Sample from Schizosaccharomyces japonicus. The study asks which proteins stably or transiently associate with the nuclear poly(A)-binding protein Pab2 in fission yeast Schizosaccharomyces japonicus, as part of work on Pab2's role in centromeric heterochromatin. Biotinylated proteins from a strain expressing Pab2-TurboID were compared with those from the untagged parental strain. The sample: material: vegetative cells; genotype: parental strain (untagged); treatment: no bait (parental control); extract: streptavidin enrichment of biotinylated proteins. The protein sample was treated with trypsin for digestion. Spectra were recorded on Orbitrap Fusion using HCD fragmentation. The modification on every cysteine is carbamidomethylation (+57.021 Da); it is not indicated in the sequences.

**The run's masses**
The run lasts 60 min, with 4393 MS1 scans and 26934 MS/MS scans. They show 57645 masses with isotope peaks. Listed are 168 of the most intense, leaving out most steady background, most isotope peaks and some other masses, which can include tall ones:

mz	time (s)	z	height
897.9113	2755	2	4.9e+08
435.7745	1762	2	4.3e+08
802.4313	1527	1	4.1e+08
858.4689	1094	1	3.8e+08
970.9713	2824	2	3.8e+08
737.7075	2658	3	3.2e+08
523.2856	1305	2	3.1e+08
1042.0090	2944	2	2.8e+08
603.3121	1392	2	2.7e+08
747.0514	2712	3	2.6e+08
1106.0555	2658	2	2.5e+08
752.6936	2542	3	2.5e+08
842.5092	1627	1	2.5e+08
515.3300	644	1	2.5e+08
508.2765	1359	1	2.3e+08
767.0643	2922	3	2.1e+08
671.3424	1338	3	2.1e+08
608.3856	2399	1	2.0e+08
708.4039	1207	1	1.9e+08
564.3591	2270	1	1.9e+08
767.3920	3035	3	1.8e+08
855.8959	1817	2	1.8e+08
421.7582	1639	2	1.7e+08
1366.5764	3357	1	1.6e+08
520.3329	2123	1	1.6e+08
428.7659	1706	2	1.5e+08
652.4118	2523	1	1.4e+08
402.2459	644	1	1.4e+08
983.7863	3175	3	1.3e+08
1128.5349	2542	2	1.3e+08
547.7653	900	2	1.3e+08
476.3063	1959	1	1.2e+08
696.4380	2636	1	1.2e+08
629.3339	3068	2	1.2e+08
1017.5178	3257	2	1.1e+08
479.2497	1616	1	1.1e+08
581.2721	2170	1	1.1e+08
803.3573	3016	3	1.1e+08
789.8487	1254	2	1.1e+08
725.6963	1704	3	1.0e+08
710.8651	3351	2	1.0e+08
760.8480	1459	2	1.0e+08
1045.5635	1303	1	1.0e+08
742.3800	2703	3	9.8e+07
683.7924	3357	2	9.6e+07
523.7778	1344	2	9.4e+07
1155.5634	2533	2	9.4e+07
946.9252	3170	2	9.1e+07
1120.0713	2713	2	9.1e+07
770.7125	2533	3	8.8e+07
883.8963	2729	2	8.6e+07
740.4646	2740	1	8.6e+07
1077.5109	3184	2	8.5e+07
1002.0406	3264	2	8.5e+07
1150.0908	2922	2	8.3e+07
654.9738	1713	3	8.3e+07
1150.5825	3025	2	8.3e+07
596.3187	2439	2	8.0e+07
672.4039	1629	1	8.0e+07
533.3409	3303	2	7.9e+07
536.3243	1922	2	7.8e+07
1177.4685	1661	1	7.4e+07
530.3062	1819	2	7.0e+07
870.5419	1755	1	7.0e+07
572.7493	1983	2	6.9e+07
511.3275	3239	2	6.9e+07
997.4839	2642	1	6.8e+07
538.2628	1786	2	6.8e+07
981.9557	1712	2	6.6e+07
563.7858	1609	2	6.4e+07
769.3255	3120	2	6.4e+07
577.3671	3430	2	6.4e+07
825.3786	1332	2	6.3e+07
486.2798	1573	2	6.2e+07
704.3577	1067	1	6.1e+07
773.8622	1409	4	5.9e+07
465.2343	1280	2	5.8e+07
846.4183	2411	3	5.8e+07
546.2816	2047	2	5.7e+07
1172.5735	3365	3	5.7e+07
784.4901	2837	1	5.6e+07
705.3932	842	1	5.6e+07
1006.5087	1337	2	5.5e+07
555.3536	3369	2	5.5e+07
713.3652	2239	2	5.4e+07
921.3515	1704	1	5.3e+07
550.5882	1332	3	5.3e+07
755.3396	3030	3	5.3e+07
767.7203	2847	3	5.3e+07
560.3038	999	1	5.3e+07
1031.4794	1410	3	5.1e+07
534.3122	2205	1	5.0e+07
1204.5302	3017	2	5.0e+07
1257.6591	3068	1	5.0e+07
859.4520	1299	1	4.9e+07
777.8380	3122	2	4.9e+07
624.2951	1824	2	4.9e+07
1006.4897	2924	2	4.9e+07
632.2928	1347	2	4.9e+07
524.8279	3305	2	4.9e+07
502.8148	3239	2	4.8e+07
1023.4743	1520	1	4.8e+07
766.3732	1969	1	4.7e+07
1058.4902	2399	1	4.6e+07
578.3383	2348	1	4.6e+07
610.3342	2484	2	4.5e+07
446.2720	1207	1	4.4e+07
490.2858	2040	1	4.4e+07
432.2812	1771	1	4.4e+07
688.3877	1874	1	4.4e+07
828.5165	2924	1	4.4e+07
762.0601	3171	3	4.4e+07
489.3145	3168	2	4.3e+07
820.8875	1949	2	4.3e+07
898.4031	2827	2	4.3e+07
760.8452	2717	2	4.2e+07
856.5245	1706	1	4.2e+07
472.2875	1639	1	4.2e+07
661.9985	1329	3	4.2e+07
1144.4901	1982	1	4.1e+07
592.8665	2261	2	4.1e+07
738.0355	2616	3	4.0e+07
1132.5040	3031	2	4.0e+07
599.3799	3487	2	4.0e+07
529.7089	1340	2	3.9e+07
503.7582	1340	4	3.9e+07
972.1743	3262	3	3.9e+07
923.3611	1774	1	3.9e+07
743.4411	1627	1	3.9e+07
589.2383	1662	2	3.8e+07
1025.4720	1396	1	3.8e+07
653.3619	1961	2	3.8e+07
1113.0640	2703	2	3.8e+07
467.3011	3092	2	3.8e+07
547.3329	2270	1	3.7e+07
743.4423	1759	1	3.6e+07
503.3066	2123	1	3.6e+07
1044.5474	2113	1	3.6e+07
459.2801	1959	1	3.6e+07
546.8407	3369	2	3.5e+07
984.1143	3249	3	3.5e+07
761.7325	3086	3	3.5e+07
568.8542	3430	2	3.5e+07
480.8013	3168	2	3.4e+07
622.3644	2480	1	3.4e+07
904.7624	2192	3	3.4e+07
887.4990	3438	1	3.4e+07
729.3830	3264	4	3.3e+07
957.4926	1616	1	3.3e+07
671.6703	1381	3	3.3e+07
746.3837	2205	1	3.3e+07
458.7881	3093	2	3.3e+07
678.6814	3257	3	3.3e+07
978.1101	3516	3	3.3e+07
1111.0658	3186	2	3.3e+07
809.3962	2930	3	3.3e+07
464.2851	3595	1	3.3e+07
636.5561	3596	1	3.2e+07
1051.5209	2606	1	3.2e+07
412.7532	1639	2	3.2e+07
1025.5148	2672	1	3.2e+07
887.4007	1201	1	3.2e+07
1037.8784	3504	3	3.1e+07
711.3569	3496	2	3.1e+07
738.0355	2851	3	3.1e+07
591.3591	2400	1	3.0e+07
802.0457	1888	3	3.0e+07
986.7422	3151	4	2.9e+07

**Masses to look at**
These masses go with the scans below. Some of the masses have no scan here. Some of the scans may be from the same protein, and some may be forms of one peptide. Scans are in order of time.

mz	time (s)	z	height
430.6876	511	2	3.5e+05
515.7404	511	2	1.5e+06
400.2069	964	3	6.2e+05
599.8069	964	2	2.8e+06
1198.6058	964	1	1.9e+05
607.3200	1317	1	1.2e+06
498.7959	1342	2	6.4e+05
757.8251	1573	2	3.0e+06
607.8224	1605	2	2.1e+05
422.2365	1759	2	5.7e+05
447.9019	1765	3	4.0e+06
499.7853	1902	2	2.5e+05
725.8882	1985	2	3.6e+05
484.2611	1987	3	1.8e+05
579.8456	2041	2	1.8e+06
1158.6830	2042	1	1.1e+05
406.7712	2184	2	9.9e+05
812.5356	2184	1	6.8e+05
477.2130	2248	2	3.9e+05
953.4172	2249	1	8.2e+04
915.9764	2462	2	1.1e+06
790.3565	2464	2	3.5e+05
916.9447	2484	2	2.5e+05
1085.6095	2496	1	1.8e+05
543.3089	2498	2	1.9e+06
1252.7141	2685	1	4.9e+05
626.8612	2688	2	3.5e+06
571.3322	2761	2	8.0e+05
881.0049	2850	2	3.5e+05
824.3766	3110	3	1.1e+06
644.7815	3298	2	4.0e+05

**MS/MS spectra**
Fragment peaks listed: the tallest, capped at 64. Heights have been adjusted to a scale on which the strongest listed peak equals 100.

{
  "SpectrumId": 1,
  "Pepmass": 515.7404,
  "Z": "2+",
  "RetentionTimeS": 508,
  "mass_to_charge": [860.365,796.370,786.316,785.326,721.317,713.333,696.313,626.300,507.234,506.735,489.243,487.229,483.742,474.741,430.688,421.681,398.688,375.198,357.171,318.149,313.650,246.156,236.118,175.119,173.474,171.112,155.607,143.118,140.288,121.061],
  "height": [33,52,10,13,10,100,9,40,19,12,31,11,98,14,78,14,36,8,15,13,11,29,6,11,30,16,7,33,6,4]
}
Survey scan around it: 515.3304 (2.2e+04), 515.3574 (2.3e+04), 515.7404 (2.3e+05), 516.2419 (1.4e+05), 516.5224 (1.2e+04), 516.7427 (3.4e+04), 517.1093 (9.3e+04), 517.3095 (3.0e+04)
Ion assignments: {"175.119": "y1", "246.156": "y2", "375.198": "y3", "489.243": "y4", "626.300": "y5", "313.650": "y5(2+)", "713.333": "y6", "357.171": "y6(2+)", "860.365": "y7", "430.688": "y7(2+)", "487.229": "y8(2+)", "171.112": "b2", "318.149": "b3", "785.326": "b7", "236.118": "y4-18(2+)", "696.313": "y6-17", "796.370": "y7-64", "398.688": "y7-64(2+)", "421.681": "y7-18(2+)", "143.118": "a2", "483.742": "prec-64(2+)", "506.735": "prec-18(2+)"}
Peptide matches:
1) GIM[Oxidation]SHNEAR [99%]
Protein: 40S ribosomal protein S15a (rps22b, B6JY53)

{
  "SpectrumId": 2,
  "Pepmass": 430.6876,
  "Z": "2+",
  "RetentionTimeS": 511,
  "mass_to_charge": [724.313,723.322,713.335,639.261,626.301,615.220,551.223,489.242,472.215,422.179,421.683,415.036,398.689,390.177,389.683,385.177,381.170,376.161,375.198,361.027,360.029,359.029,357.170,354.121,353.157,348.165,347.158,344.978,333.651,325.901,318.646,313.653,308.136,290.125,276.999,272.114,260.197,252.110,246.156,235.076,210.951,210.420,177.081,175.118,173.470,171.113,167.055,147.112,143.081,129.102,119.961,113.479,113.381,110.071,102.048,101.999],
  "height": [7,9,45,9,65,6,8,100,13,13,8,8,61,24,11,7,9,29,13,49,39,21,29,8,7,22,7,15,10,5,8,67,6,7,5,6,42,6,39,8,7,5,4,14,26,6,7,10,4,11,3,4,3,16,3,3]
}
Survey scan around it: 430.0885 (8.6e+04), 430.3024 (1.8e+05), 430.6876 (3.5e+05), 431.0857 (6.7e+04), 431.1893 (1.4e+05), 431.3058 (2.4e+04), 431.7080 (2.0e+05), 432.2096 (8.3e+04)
Compared with scan 1, this peptide measures about 170.11 Da lighter. The two peak together, so the shorter may have broken off the longer in the ion source. Recurring here: scan 1's y1, y2, y3, y4, y5, y5(2+), y6 and y6(2+). Shifted by that mass: scan 1's b7 to 615.220 (b5 here).
Ion assignments: {"175.118": "y1", "246.156": "y2", "375.198": "y3", "489.242": "y4", "626.301": "y5", "313.653": "y5(2+)", "713.335": "y6", "357.170": "y6(2+)", "235.076": "b2", "615.220": "b5", "472.215": "y4-17", "348.165": "y6-18(2+)", "308.136": "b3-64", "354.121": "b3-18", "422.179": "b4-64", "551.223": "b5-64", "398.689": "prec-64(2+)", "421.683": "prec-18(2+)", "252.110": "int. HN", "110.071": "immonium H"}
Peptide matches:
1) M[Oxidation]SHNEAR [99%]
Protein: 40S ribosomal protein S15a (rps22b, B6JY53)

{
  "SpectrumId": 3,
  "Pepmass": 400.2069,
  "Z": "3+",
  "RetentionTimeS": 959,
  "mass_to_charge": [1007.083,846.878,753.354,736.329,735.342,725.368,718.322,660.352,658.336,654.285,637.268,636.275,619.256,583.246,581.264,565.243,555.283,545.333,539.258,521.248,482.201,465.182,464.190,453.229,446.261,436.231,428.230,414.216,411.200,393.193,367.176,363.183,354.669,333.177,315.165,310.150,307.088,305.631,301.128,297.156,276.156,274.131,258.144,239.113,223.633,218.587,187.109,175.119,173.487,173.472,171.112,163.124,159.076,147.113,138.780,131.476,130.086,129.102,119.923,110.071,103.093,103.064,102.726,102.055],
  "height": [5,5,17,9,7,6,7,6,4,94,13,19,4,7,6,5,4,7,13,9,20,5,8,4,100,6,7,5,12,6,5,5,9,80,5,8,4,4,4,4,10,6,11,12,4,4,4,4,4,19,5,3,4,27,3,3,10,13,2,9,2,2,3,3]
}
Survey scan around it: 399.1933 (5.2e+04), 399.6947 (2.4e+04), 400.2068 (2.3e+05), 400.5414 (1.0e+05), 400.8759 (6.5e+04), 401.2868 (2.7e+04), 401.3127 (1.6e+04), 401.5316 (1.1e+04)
Ion assignments: {"147.113": "y1", "276.156": "y2", "333.177": "y3", "446.261": "y4", "223.633": "y4(2+)", "545.333": "y5", "660.352": "y6", "310.150": "b3", "411.200": "b4", "539.258": "b5", "654.285": "b6", "753.354": "b7", "129.102": "y1-18", "130.086": "y1-17", "258.144": "y2-18", "315.165": "y3-18", "436.231": "y8-18(2+)", "555.283": "y10-18(2+)", "393.193": "b4-18", "521.248": "b5-18", "636.275": "b6-18", "735.342": "b7-18", "736.329": "b7-17", "453.229": "b9-18(2+)", "171.112": "int. LG", "239.113": "int. TH", "367.176": "int. HTQ", "482.201": "int. HTQD", "102.055": "immonium E", "110.071": "immonium H"}
Peptide matches:
1) ATHTQDVLGEK [99%]
Protein: 40S ribosomal protein S3 (rps3, B6K7U2)

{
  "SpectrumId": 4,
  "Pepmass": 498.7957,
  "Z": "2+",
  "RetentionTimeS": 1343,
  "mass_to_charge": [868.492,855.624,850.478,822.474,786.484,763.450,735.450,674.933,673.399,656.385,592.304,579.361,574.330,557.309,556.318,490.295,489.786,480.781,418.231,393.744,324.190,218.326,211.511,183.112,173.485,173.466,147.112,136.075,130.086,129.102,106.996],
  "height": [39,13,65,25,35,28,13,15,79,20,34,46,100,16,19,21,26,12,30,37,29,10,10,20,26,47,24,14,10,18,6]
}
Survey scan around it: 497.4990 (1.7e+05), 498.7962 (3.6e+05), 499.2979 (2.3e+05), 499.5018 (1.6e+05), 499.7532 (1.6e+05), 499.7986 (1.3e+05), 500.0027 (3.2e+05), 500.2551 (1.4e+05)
Ion assignments: {"147.112": "y1", "418.231": "y4", "574.330": "y5", "673.399": "y6", "786.484": "y7", "393.744": "y7(2+)", "324.190": "b3", "579.361": "b5", "763.450": "b7", "850.478": "b8", "129.102": "y1-18", "130.086": "y1-17", "556.318": "y5-18", "557.309": "y5-17", "183.112": "a2", "735.450": "a7", "489.786": "prec-18(2+)"}
Peptide matches:
1) [Gln->pyro-Glu]-QVIVRPSSK [99%]
Protein: 40S ribosomal protein S15a (rps22b, B6JY53)

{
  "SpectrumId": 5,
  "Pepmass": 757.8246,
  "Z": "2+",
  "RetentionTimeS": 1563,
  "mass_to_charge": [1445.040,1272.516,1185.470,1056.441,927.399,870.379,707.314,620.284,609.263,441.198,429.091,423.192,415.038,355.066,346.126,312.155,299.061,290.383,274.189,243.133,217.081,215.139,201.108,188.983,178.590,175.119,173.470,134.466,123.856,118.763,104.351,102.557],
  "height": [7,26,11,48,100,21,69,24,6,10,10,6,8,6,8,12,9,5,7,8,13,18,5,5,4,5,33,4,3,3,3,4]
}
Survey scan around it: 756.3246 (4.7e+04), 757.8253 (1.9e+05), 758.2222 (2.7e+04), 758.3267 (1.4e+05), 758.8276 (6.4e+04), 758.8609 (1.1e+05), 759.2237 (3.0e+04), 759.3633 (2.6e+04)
Ion assignments: {"175.119": "y1", "274.189": "y2", "620.284": "y5", "707.314": "y6", "870.379": "y7", "927.399": "y8", "1056.441": "y9", "1185.470": "y10", "1272.516": "y11", "243.133": "b2", "312.155": "b3-18", "441.198": "b4-18", "215.139": "a2", "217.081": "int. SE", "346.126": "int. SEE"}
Peptide matches:
1) ELSEEGYSGCEVR [99%]
Protein: 40S ribosomal protein S3 (rps3, B6K7U2)

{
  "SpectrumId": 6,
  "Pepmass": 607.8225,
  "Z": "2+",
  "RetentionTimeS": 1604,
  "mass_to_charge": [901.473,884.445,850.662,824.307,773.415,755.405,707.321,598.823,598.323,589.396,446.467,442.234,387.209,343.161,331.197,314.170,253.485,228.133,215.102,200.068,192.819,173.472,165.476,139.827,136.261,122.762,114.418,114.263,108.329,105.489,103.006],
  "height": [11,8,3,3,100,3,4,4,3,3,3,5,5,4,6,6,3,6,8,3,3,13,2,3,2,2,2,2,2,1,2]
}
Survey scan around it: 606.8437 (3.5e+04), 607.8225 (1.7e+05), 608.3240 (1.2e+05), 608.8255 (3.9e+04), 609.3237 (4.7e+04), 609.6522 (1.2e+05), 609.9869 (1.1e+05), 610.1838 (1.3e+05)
Ion assignments: {"773.415": "y7", "387.209": "y7(2+)", "901.473": "y8", "215.102": "b2", "314.170": "b3", "442.234": "b4", "755.405": "y7-18", "884.445": "y8-17", "598.823": "prec-18(2+)", "228.133": "int. VQ", "343.161": "int. DVQ"}
Peptide matches:
1) VDVQPTADTLR [90%]
Protein: Phosphoribosylaminoimidazole carboxylase (ade6, B6JXF4)

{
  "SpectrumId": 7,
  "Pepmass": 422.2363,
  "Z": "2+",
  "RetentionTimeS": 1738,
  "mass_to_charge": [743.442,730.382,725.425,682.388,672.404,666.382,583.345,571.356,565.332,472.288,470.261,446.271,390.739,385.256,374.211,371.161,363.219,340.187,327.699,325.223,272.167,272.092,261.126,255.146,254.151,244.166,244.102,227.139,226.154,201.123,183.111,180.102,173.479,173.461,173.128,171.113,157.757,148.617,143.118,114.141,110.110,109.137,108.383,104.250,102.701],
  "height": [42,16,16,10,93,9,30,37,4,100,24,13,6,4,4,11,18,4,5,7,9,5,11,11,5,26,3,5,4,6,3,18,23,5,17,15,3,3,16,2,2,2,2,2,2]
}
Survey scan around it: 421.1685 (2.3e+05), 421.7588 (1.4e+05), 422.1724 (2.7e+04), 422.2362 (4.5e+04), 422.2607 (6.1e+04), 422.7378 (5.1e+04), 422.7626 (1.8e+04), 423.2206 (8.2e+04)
Ion assignments: {"244.166": "y2", "470.261": "y4", "583.345": "y5", "730.382": "y6", "261.126": "b2", "374.211": "b3", "226.154": "y2-18", "227.139": "y2-17", "565.332": "y5-18", "666.382": "y6-64"}
Peptide matches:
1) IM[Oxidation]LPEPK [98%]
Protein: 40S ribosomal protein S3 (rps3, B6K7U2)

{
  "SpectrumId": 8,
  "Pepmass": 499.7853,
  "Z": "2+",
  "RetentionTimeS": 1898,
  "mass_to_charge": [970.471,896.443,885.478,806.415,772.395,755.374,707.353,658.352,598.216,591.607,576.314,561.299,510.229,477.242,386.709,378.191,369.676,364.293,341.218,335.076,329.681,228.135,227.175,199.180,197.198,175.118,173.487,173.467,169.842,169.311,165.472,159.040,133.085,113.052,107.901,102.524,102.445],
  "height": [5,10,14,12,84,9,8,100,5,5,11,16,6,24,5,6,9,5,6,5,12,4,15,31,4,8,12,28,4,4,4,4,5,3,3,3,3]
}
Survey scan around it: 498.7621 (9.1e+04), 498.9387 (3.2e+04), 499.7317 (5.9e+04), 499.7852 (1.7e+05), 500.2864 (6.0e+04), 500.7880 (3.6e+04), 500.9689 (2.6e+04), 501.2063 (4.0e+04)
Ion assignments: {"175.118": "y1", "561.299": "y5", "658.352": "y6", "329.681": "y6(2+)", "772.395": "y7", "885.478": "y8", "227.175": "b2", "341.218": "b3", "755.374": "y7-17", "378.191": "y7-17(2+)", "199.180": "a2", "228.135": "int. LN"}
Peptide matches:
1) ILNPSALDR [99%]
Protein: Mannose-1-phosphate guanyltransferase (mpg1, B6K3K0)

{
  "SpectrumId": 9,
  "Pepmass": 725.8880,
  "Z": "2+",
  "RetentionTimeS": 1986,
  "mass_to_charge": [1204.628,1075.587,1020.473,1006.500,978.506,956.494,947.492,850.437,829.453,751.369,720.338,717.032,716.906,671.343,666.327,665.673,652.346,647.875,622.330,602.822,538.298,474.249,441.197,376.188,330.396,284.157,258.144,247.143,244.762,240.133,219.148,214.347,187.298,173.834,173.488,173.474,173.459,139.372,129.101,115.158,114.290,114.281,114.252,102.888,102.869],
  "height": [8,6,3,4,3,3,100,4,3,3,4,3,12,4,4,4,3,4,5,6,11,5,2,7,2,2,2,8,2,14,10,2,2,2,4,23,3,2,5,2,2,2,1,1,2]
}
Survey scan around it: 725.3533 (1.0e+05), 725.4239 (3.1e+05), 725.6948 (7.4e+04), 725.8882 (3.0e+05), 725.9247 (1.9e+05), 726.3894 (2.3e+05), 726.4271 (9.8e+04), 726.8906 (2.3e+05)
Ion assignments: {"622.330": "y5", "751.369": "y6", "850.437": "y7", "947.492": "y8", "474.249": "y8(2+)", "1204.628": "y10", "602.822": "y10(2+)", "652.346": "y11(2+)", "247.143": "b2", "376.188": "b3", "829.453": "b7", "1075.587": "b9", "538.298": "b9(2+)", "219.148": "a2", "240.133": "int. EK-18", "258.144": "int. EK"}
Peptide matches:
1) FVEKPVEFVSNR [99%]
Protein: Mannose-1-phosphate guanyltransferase (mpg1, B6K3K0)

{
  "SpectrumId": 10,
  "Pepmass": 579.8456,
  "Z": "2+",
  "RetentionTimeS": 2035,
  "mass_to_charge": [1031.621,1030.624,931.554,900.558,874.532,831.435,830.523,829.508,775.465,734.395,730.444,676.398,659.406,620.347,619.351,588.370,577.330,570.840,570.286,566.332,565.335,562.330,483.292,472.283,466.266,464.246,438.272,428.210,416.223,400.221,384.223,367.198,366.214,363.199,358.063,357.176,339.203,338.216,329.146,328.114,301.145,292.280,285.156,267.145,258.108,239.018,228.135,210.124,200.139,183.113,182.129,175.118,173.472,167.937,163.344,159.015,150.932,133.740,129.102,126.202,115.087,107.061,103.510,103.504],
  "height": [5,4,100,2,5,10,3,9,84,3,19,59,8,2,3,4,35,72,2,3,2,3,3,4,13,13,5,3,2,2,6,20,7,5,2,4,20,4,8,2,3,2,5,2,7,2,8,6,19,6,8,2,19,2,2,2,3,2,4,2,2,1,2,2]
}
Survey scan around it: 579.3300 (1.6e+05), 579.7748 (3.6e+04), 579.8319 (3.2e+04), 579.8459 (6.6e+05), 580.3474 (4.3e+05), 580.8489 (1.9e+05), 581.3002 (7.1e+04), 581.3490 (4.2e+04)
Ion assignments: {"175.118": "y1", "363.199": "y3", "464.246": "y4", "577.330": "y5", "676.398": "y6", "775.465": "y7", "874.532": "y8", "931.554": "y9", "1030.624": "y10", "228.135": "b2", "285.156": "b3", "384.223": "b4", "483.292": "b5", "210.124": "b2-18", "267.145": "b3-18", "366.214": "b4-18", "367.198": "b4-17", "466.266": "b5-17", "565.335": "b6-17", "200.139": "a2", "570.840": "prec-18(2+)", "1031.621": "y10 13C"}
Peptide matches:
1) QVGVVVLTTSR [99%]
Protein: 40S ribosomal protein S15a (rps22b, B6JY53)

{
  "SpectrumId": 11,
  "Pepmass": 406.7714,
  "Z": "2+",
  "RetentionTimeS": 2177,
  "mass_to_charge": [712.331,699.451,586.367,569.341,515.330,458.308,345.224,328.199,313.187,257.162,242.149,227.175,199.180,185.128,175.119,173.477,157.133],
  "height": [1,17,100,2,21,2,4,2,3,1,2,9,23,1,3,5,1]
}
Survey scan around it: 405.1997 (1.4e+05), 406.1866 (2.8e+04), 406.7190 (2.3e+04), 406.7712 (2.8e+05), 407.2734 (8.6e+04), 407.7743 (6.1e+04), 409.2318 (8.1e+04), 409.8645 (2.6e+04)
Ion assignments: {"175.119": "y1", "345.224": "y3", "458.308": "y4", "515.330": "y5", "586.367": "y6", "699.451": "y7", "227.175": "b2", "257.162": "y2-17", "328.199": "y3-17", "569.341": "y6-17", "199.180": "a2", "157.133": "int. LA-28", "185.128": "int. LA", "242.149": "int. LAG", "313.187": "int. AGLA"}
Peptide matches:
1) LLAGLAVR [99%]
Protein: 40S ribosomal protein S3 (rps3, B6K7U2)

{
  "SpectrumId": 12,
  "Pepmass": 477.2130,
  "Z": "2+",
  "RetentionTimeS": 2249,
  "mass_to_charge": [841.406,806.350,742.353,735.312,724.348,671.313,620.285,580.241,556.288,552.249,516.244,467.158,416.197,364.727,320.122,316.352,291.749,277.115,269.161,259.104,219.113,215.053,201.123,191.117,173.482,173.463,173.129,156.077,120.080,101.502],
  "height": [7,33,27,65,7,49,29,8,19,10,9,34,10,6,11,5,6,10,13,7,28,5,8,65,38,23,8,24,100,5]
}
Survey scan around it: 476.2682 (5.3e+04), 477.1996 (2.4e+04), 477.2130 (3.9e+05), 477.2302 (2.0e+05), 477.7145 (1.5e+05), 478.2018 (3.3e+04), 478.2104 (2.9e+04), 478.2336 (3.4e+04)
Ion assignments: {"156.077": "y1", "269.161": "y2", "416.197": "y3", "620.285": "y5", "735.312": "y6", "806.350": "y7", "219.113": "b2", "556.288": "y5-64", "671.313": "y6-64", "742.353": "y7-64", "191.117": "a2", "320.122": "int. DGF", "467.158": "int. DGFM[Oxidation]", "120.080": "immonium F"}
Peptide matches:
1) FADGFM[Oxidation]IH [99%]
Protein: 40S ribosomal protein S3 (rps3, B6K7U2)

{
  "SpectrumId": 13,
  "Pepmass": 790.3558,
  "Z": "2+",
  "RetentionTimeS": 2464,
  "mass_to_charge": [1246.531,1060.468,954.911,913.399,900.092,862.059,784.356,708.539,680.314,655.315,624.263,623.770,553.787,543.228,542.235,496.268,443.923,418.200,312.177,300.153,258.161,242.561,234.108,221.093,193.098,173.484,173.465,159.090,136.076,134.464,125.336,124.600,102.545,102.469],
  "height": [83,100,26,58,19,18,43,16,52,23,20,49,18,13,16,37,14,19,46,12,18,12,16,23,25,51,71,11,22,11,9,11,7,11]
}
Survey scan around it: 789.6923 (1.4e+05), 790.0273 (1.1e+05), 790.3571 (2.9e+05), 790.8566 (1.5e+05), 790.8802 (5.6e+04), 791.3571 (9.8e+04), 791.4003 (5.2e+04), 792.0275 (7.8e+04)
Ion assignments: {"312.177": "y2", "542.235": "y4", "655.315": "y5", "784.356": "y6", "913.399": "y7", "1060.468": "y8", "1246.531": "y10", "623.770": "y10(2+)", "680.314": "y11(2+)", "221.093": "b2", "193.098": "a2", "300.153": "int. IGE", "136.076": "immonium Y"}
Peptide matches:
1) GYIGEFEEIDDHR [99%]
Protein: 40S ribosomal protein S15a (rps22b, B6JY53)

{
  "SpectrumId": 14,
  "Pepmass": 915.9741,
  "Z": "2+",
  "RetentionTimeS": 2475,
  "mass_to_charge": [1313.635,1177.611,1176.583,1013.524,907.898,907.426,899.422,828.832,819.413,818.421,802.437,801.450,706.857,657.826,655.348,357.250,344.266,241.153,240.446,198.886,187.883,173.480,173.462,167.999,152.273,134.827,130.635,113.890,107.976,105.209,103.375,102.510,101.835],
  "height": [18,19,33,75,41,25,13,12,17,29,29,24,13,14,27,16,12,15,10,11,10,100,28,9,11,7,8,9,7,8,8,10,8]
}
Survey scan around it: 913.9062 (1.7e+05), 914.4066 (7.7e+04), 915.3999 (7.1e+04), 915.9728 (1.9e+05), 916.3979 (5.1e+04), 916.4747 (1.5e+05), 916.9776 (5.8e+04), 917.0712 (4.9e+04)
Ion assignments: {"801.450": "y7", "1013.524": "y9", "1176.583": "y10", "1313.635": "y11", "706.857": "y12(2+)", "655.348": "b6", "818.421": "b7"}
Peptide matches:
1) YGVVVHYPDSPSLIER [90%]
Protein: Mannose-1-phosphate guanyltransferase (mpg1, B6K3K0)

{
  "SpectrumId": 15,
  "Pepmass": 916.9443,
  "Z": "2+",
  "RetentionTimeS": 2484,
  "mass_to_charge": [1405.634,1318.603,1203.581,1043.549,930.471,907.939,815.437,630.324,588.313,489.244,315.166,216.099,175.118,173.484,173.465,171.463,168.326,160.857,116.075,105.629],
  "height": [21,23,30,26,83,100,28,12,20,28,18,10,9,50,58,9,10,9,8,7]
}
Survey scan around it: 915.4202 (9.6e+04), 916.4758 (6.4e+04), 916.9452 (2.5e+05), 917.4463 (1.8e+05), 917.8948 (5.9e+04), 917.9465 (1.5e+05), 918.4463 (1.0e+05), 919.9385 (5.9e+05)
Ion assignments: {"175.118": "y1", "489.244": "y4", "588.313": "y5", "815.437": "y7", "930.471": "y8", "1043.549": "y9", "1203.581": "y10", "1318.603": "y11", "1405.634": "y12", "216.099": "b2", "315.166": "b3", "907.939": "prec-18(2+)"}
Peptide matches:
1) QSVLSDCLN[Deamidated]NIVNAER [98%]
Protein: 40S ribosomal protein S15a (rps22b, B6JY53)

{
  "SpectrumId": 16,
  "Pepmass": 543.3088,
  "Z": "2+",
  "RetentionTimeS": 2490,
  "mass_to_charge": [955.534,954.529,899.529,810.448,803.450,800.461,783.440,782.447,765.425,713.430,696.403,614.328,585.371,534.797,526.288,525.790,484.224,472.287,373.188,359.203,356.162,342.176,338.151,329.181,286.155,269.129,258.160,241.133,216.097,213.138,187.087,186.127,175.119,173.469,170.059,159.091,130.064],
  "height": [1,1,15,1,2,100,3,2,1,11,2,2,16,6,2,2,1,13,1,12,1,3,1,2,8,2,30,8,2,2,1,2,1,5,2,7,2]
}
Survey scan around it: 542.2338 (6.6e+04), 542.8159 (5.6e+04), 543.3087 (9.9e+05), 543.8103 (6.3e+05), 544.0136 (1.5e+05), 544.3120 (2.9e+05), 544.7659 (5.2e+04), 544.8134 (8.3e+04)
Ion assignments: {"175.119": "y1", "359.203": "y3", "472.287": "y4", "585.371": "y5", "713.430": "y6", "800.461": "y7", "899.529": "y8", "286.155": "b2", "373.188": "b3", "614.328": "b5", "342.176": "y3-17", "696.403": "y6-17", "782.447": "y7-18", "783.440": "y7-17", "484.224": "b4-17", "258.160": "a2", "534.797": "prec-17(2+)", "216.097": "int. SQ", "329.181": "int. SQL", "159.091": "immonium W"}
Peptide matches:
1) WVSQLLPSR [99%]
Protein: 40S ribosomal protein S15a (rps22b, B6JY53)

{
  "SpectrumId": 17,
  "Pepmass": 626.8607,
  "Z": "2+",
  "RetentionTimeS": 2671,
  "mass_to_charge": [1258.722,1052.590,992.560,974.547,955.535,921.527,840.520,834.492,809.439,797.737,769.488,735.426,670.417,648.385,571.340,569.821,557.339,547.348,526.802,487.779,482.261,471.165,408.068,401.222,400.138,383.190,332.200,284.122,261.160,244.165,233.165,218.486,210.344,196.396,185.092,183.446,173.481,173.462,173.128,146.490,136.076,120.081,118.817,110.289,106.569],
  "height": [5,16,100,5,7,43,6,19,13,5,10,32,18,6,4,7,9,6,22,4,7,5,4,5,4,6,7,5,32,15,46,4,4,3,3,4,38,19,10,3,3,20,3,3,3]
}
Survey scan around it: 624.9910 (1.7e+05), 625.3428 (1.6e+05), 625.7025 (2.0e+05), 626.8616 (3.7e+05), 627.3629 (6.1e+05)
Ion assignments: {"244.165": "y2", "571.340": "y5", "670.417": "y6", "769.488": "y7", "840.520": "y8", "955.535": "y9", "1052.590": "y10", "526.802": "y10(2+)", "173.128": "a2"}
Peptide matches:
1) SLPDAVVVLDPK [99%]
Protein: 40S ribosomal protein S3 (rps3, B6K7U2)

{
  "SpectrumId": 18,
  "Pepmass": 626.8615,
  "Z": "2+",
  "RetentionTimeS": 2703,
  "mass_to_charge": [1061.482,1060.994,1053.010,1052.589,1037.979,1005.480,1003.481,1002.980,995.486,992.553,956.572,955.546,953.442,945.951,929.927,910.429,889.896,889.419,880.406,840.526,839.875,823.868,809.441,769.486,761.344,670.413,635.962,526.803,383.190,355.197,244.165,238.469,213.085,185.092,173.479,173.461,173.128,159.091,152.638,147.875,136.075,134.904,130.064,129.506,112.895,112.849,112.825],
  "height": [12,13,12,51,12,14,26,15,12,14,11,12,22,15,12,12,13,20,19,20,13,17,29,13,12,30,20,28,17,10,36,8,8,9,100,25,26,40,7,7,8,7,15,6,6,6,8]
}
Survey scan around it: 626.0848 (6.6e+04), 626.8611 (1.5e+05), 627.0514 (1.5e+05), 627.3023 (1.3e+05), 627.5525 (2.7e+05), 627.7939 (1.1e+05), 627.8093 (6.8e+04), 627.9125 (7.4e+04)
Same precursor as scan 17. The peaks in common include scan 17's y2, y6, y7, y8, y9, y10 and y10(2+).
Ion assignments: {"244.165": "y2", "670.413": "y6", "769.486": "y7", "840.526": "y8", "955.546": "y9", "1052.589": "y10", "526.803": "y10(2+)", "173.128": "a2", "383.190": "int. PDAV"}
Peptide matches:
1) SLPDAVVVLDPK [99%]
Protein: 40S ribosomal protein S3 (rps3, B6K7U2)

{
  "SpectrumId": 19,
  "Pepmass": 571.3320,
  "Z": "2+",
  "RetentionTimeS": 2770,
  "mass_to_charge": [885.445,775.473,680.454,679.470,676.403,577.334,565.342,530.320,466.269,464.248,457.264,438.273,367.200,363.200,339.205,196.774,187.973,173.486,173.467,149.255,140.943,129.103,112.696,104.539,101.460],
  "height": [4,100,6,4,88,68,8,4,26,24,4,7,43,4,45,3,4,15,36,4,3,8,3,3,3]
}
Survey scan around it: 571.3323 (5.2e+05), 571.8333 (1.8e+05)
Against scan 10, the neutral mass is about 17.03 Da lighter. Recurring here: scan 10's y3, y4, y5, y6 and y7. Moved by the same mass: scan 10's b4 to 367.200, b5 to 466.269.
Ion assignments: {"363.200": "y3", "464.248": "y4", "577.334": "y5", "676.403": "y6", "775.473": "y7", "367.200": "b4", "466.269": "b5", "565.342": "b6", "339.205": "a4", "438.273": "a5"}
Peptide matches:
1) [Gln->pyro-Glu]-QVGVVVLTTSR [99%]
Protein: 40S ribosomal protein S15a (rps22b, B6JY53)

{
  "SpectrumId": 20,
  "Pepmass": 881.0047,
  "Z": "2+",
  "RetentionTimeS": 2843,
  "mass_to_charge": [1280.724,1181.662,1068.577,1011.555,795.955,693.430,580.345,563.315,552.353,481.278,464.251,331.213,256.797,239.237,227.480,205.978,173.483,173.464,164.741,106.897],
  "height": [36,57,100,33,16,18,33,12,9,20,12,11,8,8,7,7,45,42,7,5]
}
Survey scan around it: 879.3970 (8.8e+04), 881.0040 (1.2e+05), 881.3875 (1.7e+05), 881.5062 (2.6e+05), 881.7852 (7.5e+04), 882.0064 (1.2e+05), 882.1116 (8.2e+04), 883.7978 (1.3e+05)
Ion assignments: {"331.213": "y3", "1011.555": "y10", "1068.577": "y11", "1181.662": "y12", "1280.724": "y13", "795.955": "y16(2+)", "481.278": "b5", "580.345": "b6", "693.430": "b7", "464.251": "b5-17", "563.315": "b6-17", "552.353": "a6"}
Peptide matches:
1) IGPNVVIGPNVVVGN[Deamidated]GVR [80%]
2) IGPNVVIGPN[Deamidated]VVVGNGVR [10%]
Same sequence; the site is what is uncertain.
Protein: Mannose-1-phosphate guanyltransferase (mpg1, B6K3K0)

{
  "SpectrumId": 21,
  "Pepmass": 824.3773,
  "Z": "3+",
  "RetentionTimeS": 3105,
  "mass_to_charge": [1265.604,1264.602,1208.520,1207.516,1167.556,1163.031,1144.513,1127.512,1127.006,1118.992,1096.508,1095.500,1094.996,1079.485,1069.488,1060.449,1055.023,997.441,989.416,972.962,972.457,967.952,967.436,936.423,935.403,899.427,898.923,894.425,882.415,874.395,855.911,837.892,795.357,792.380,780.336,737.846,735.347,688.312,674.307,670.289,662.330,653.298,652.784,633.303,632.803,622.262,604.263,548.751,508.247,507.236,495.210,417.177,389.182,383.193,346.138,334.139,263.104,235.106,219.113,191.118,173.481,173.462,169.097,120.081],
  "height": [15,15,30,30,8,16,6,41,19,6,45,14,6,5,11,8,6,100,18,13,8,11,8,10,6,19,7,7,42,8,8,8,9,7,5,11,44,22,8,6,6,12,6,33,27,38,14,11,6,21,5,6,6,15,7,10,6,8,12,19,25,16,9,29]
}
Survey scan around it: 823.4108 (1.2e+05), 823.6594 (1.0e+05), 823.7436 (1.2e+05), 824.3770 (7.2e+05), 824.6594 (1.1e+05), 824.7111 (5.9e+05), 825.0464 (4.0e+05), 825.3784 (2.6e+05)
Ion assignments: {"507.236": "y4", "622.262": "y5", "735.347": "y6", "882.415": "y7", "997.441": "y8", "1096.508": "y9", "548.751": "y9(2+)", "1167.556": "y10", "1264.602": "y11", "632.803": "y11(2+)", "967.436": "y17(2+)", "1069.488": "y19(2+)", "1127.006": "y20(2+)", "219.113": "b2", "334.139": "b3", "935.403": "b8", "1207.516": "b11", "604.263": "b11(2+)", "652.784": "b12(2+)", "688.312": "b13(2+)", "737.846": "b14(2+)", "795.357": "b15(2+)", "1079.485": "y9-17", "780.336": "b7-18", "191.118": "a2", "169.097": "int. PA", "235.106": "int. DF-28", "263.104": "int. DF", "383.193": "int. PAVD", "120.081": "immonium F", "633.303": "y11(2+) 13C", "1127.512": "y20(2+) 13C", "1208.520": "b11 13C", "1265.604": "y11 13C"}
Peptide matches:
1) FADGFM[Oxidation]IHSGQPAVDFIDCATR [99%]
Protein: 40S ribosomal protein S3 (rps3, B6K7U2)

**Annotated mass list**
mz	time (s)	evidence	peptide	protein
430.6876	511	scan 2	M[Oxidation]SHNEAR	rps22b
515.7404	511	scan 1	GIM[Oxidation]SHNEAR	rps22b
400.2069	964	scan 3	ATHTQDVLGEK	rps3
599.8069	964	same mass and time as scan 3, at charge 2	ATHTQDVLGEK	rps3
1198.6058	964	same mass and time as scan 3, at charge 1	ATHTQDVLGEK	rps3
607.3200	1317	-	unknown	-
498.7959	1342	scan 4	[Gln->pyro-Glu]-QVIVRPSSK	rps22b
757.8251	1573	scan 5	ELSEEGYSGCEVR	rps3
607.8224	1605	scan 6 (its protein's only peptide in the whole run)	VDVQPTADTLR	ade6 (rests on one peptide)
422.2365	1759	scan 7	IM[Oxidation]LPEPK	rps3
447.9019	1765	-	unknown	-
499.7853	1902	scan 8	ILNPSALDR	mpg1
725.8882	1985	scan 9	FVEKPVEFVSNR	mpg1
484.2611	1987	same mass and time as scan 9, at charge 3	FVEKPVEFVSNR	mpg1
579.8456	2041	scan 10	QVGVVVLTTSR	rps22b
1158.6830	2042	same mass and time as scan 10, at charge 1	QVGVVVLTTSR	rps22b
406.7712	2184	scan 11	LLAGLAVR	rps3
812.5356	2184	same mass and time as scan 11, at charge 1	LLAGLAVR	rps3
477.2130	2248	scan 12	FADGFM[Oxidation]IH	rps3
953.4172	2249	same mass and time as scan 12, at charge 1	FADGFM[Oxidation]IH	rps3
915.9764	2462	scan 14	YGVVVHYPDSPSLIER	mpg1
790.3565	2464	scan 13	GYIGEFEEIDDHR	rps22b
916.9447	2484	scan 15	QSVLSDCLN[Deamidated]NIVNAER	rps22b
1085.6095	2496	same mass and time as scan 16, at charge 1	WVSQLLPSR	rps22b
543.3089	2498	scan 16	WVSQLLPSR	rps22b
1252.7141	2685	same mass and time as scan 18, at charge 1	SLPDAVVVLDPK	rps3
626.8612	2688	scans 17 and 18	SLPDAVVVLDPK	rps3
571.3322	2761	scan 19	[Gln->pyro-Glu]-QVGVVVLTTSR	rps22b
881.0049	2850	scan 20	IGPNVVIGPNVVVGN[Deamidated]GVR (site uncertain)	mpg1
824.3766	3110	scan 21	FADGFM[Oxidation]IHSGQPAVDFIDCATR	rps3
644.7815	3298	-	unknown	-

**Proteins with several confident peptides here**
- Scans 1, 2, 4, 10, 13, 15, 16 and 19: 7 peptides of 40S ribosomal protein S15a (rps22b, B6JY53). These scans cover residues 4-19, 24-32, 45-57 and 89-117 of its 130 residues.
- Scans 3, 5, 7, 11, 12, 17, 18 and 21: 7 peptides of 40S ribosomal protein S3 (rps3, B6K7U2). These scans cover residues 29-41, 53-63, 110-117, 153-174, 189-195 and 201-212 of its 251 residues.
- Scans 8, 9, 14 and 20: 4 peptides of Mannose-1-phosphate guanyltransferase (mpg1, B6K3K0). These scans cover residues 144-171, 178-186 and 270-287 of its 363 residues.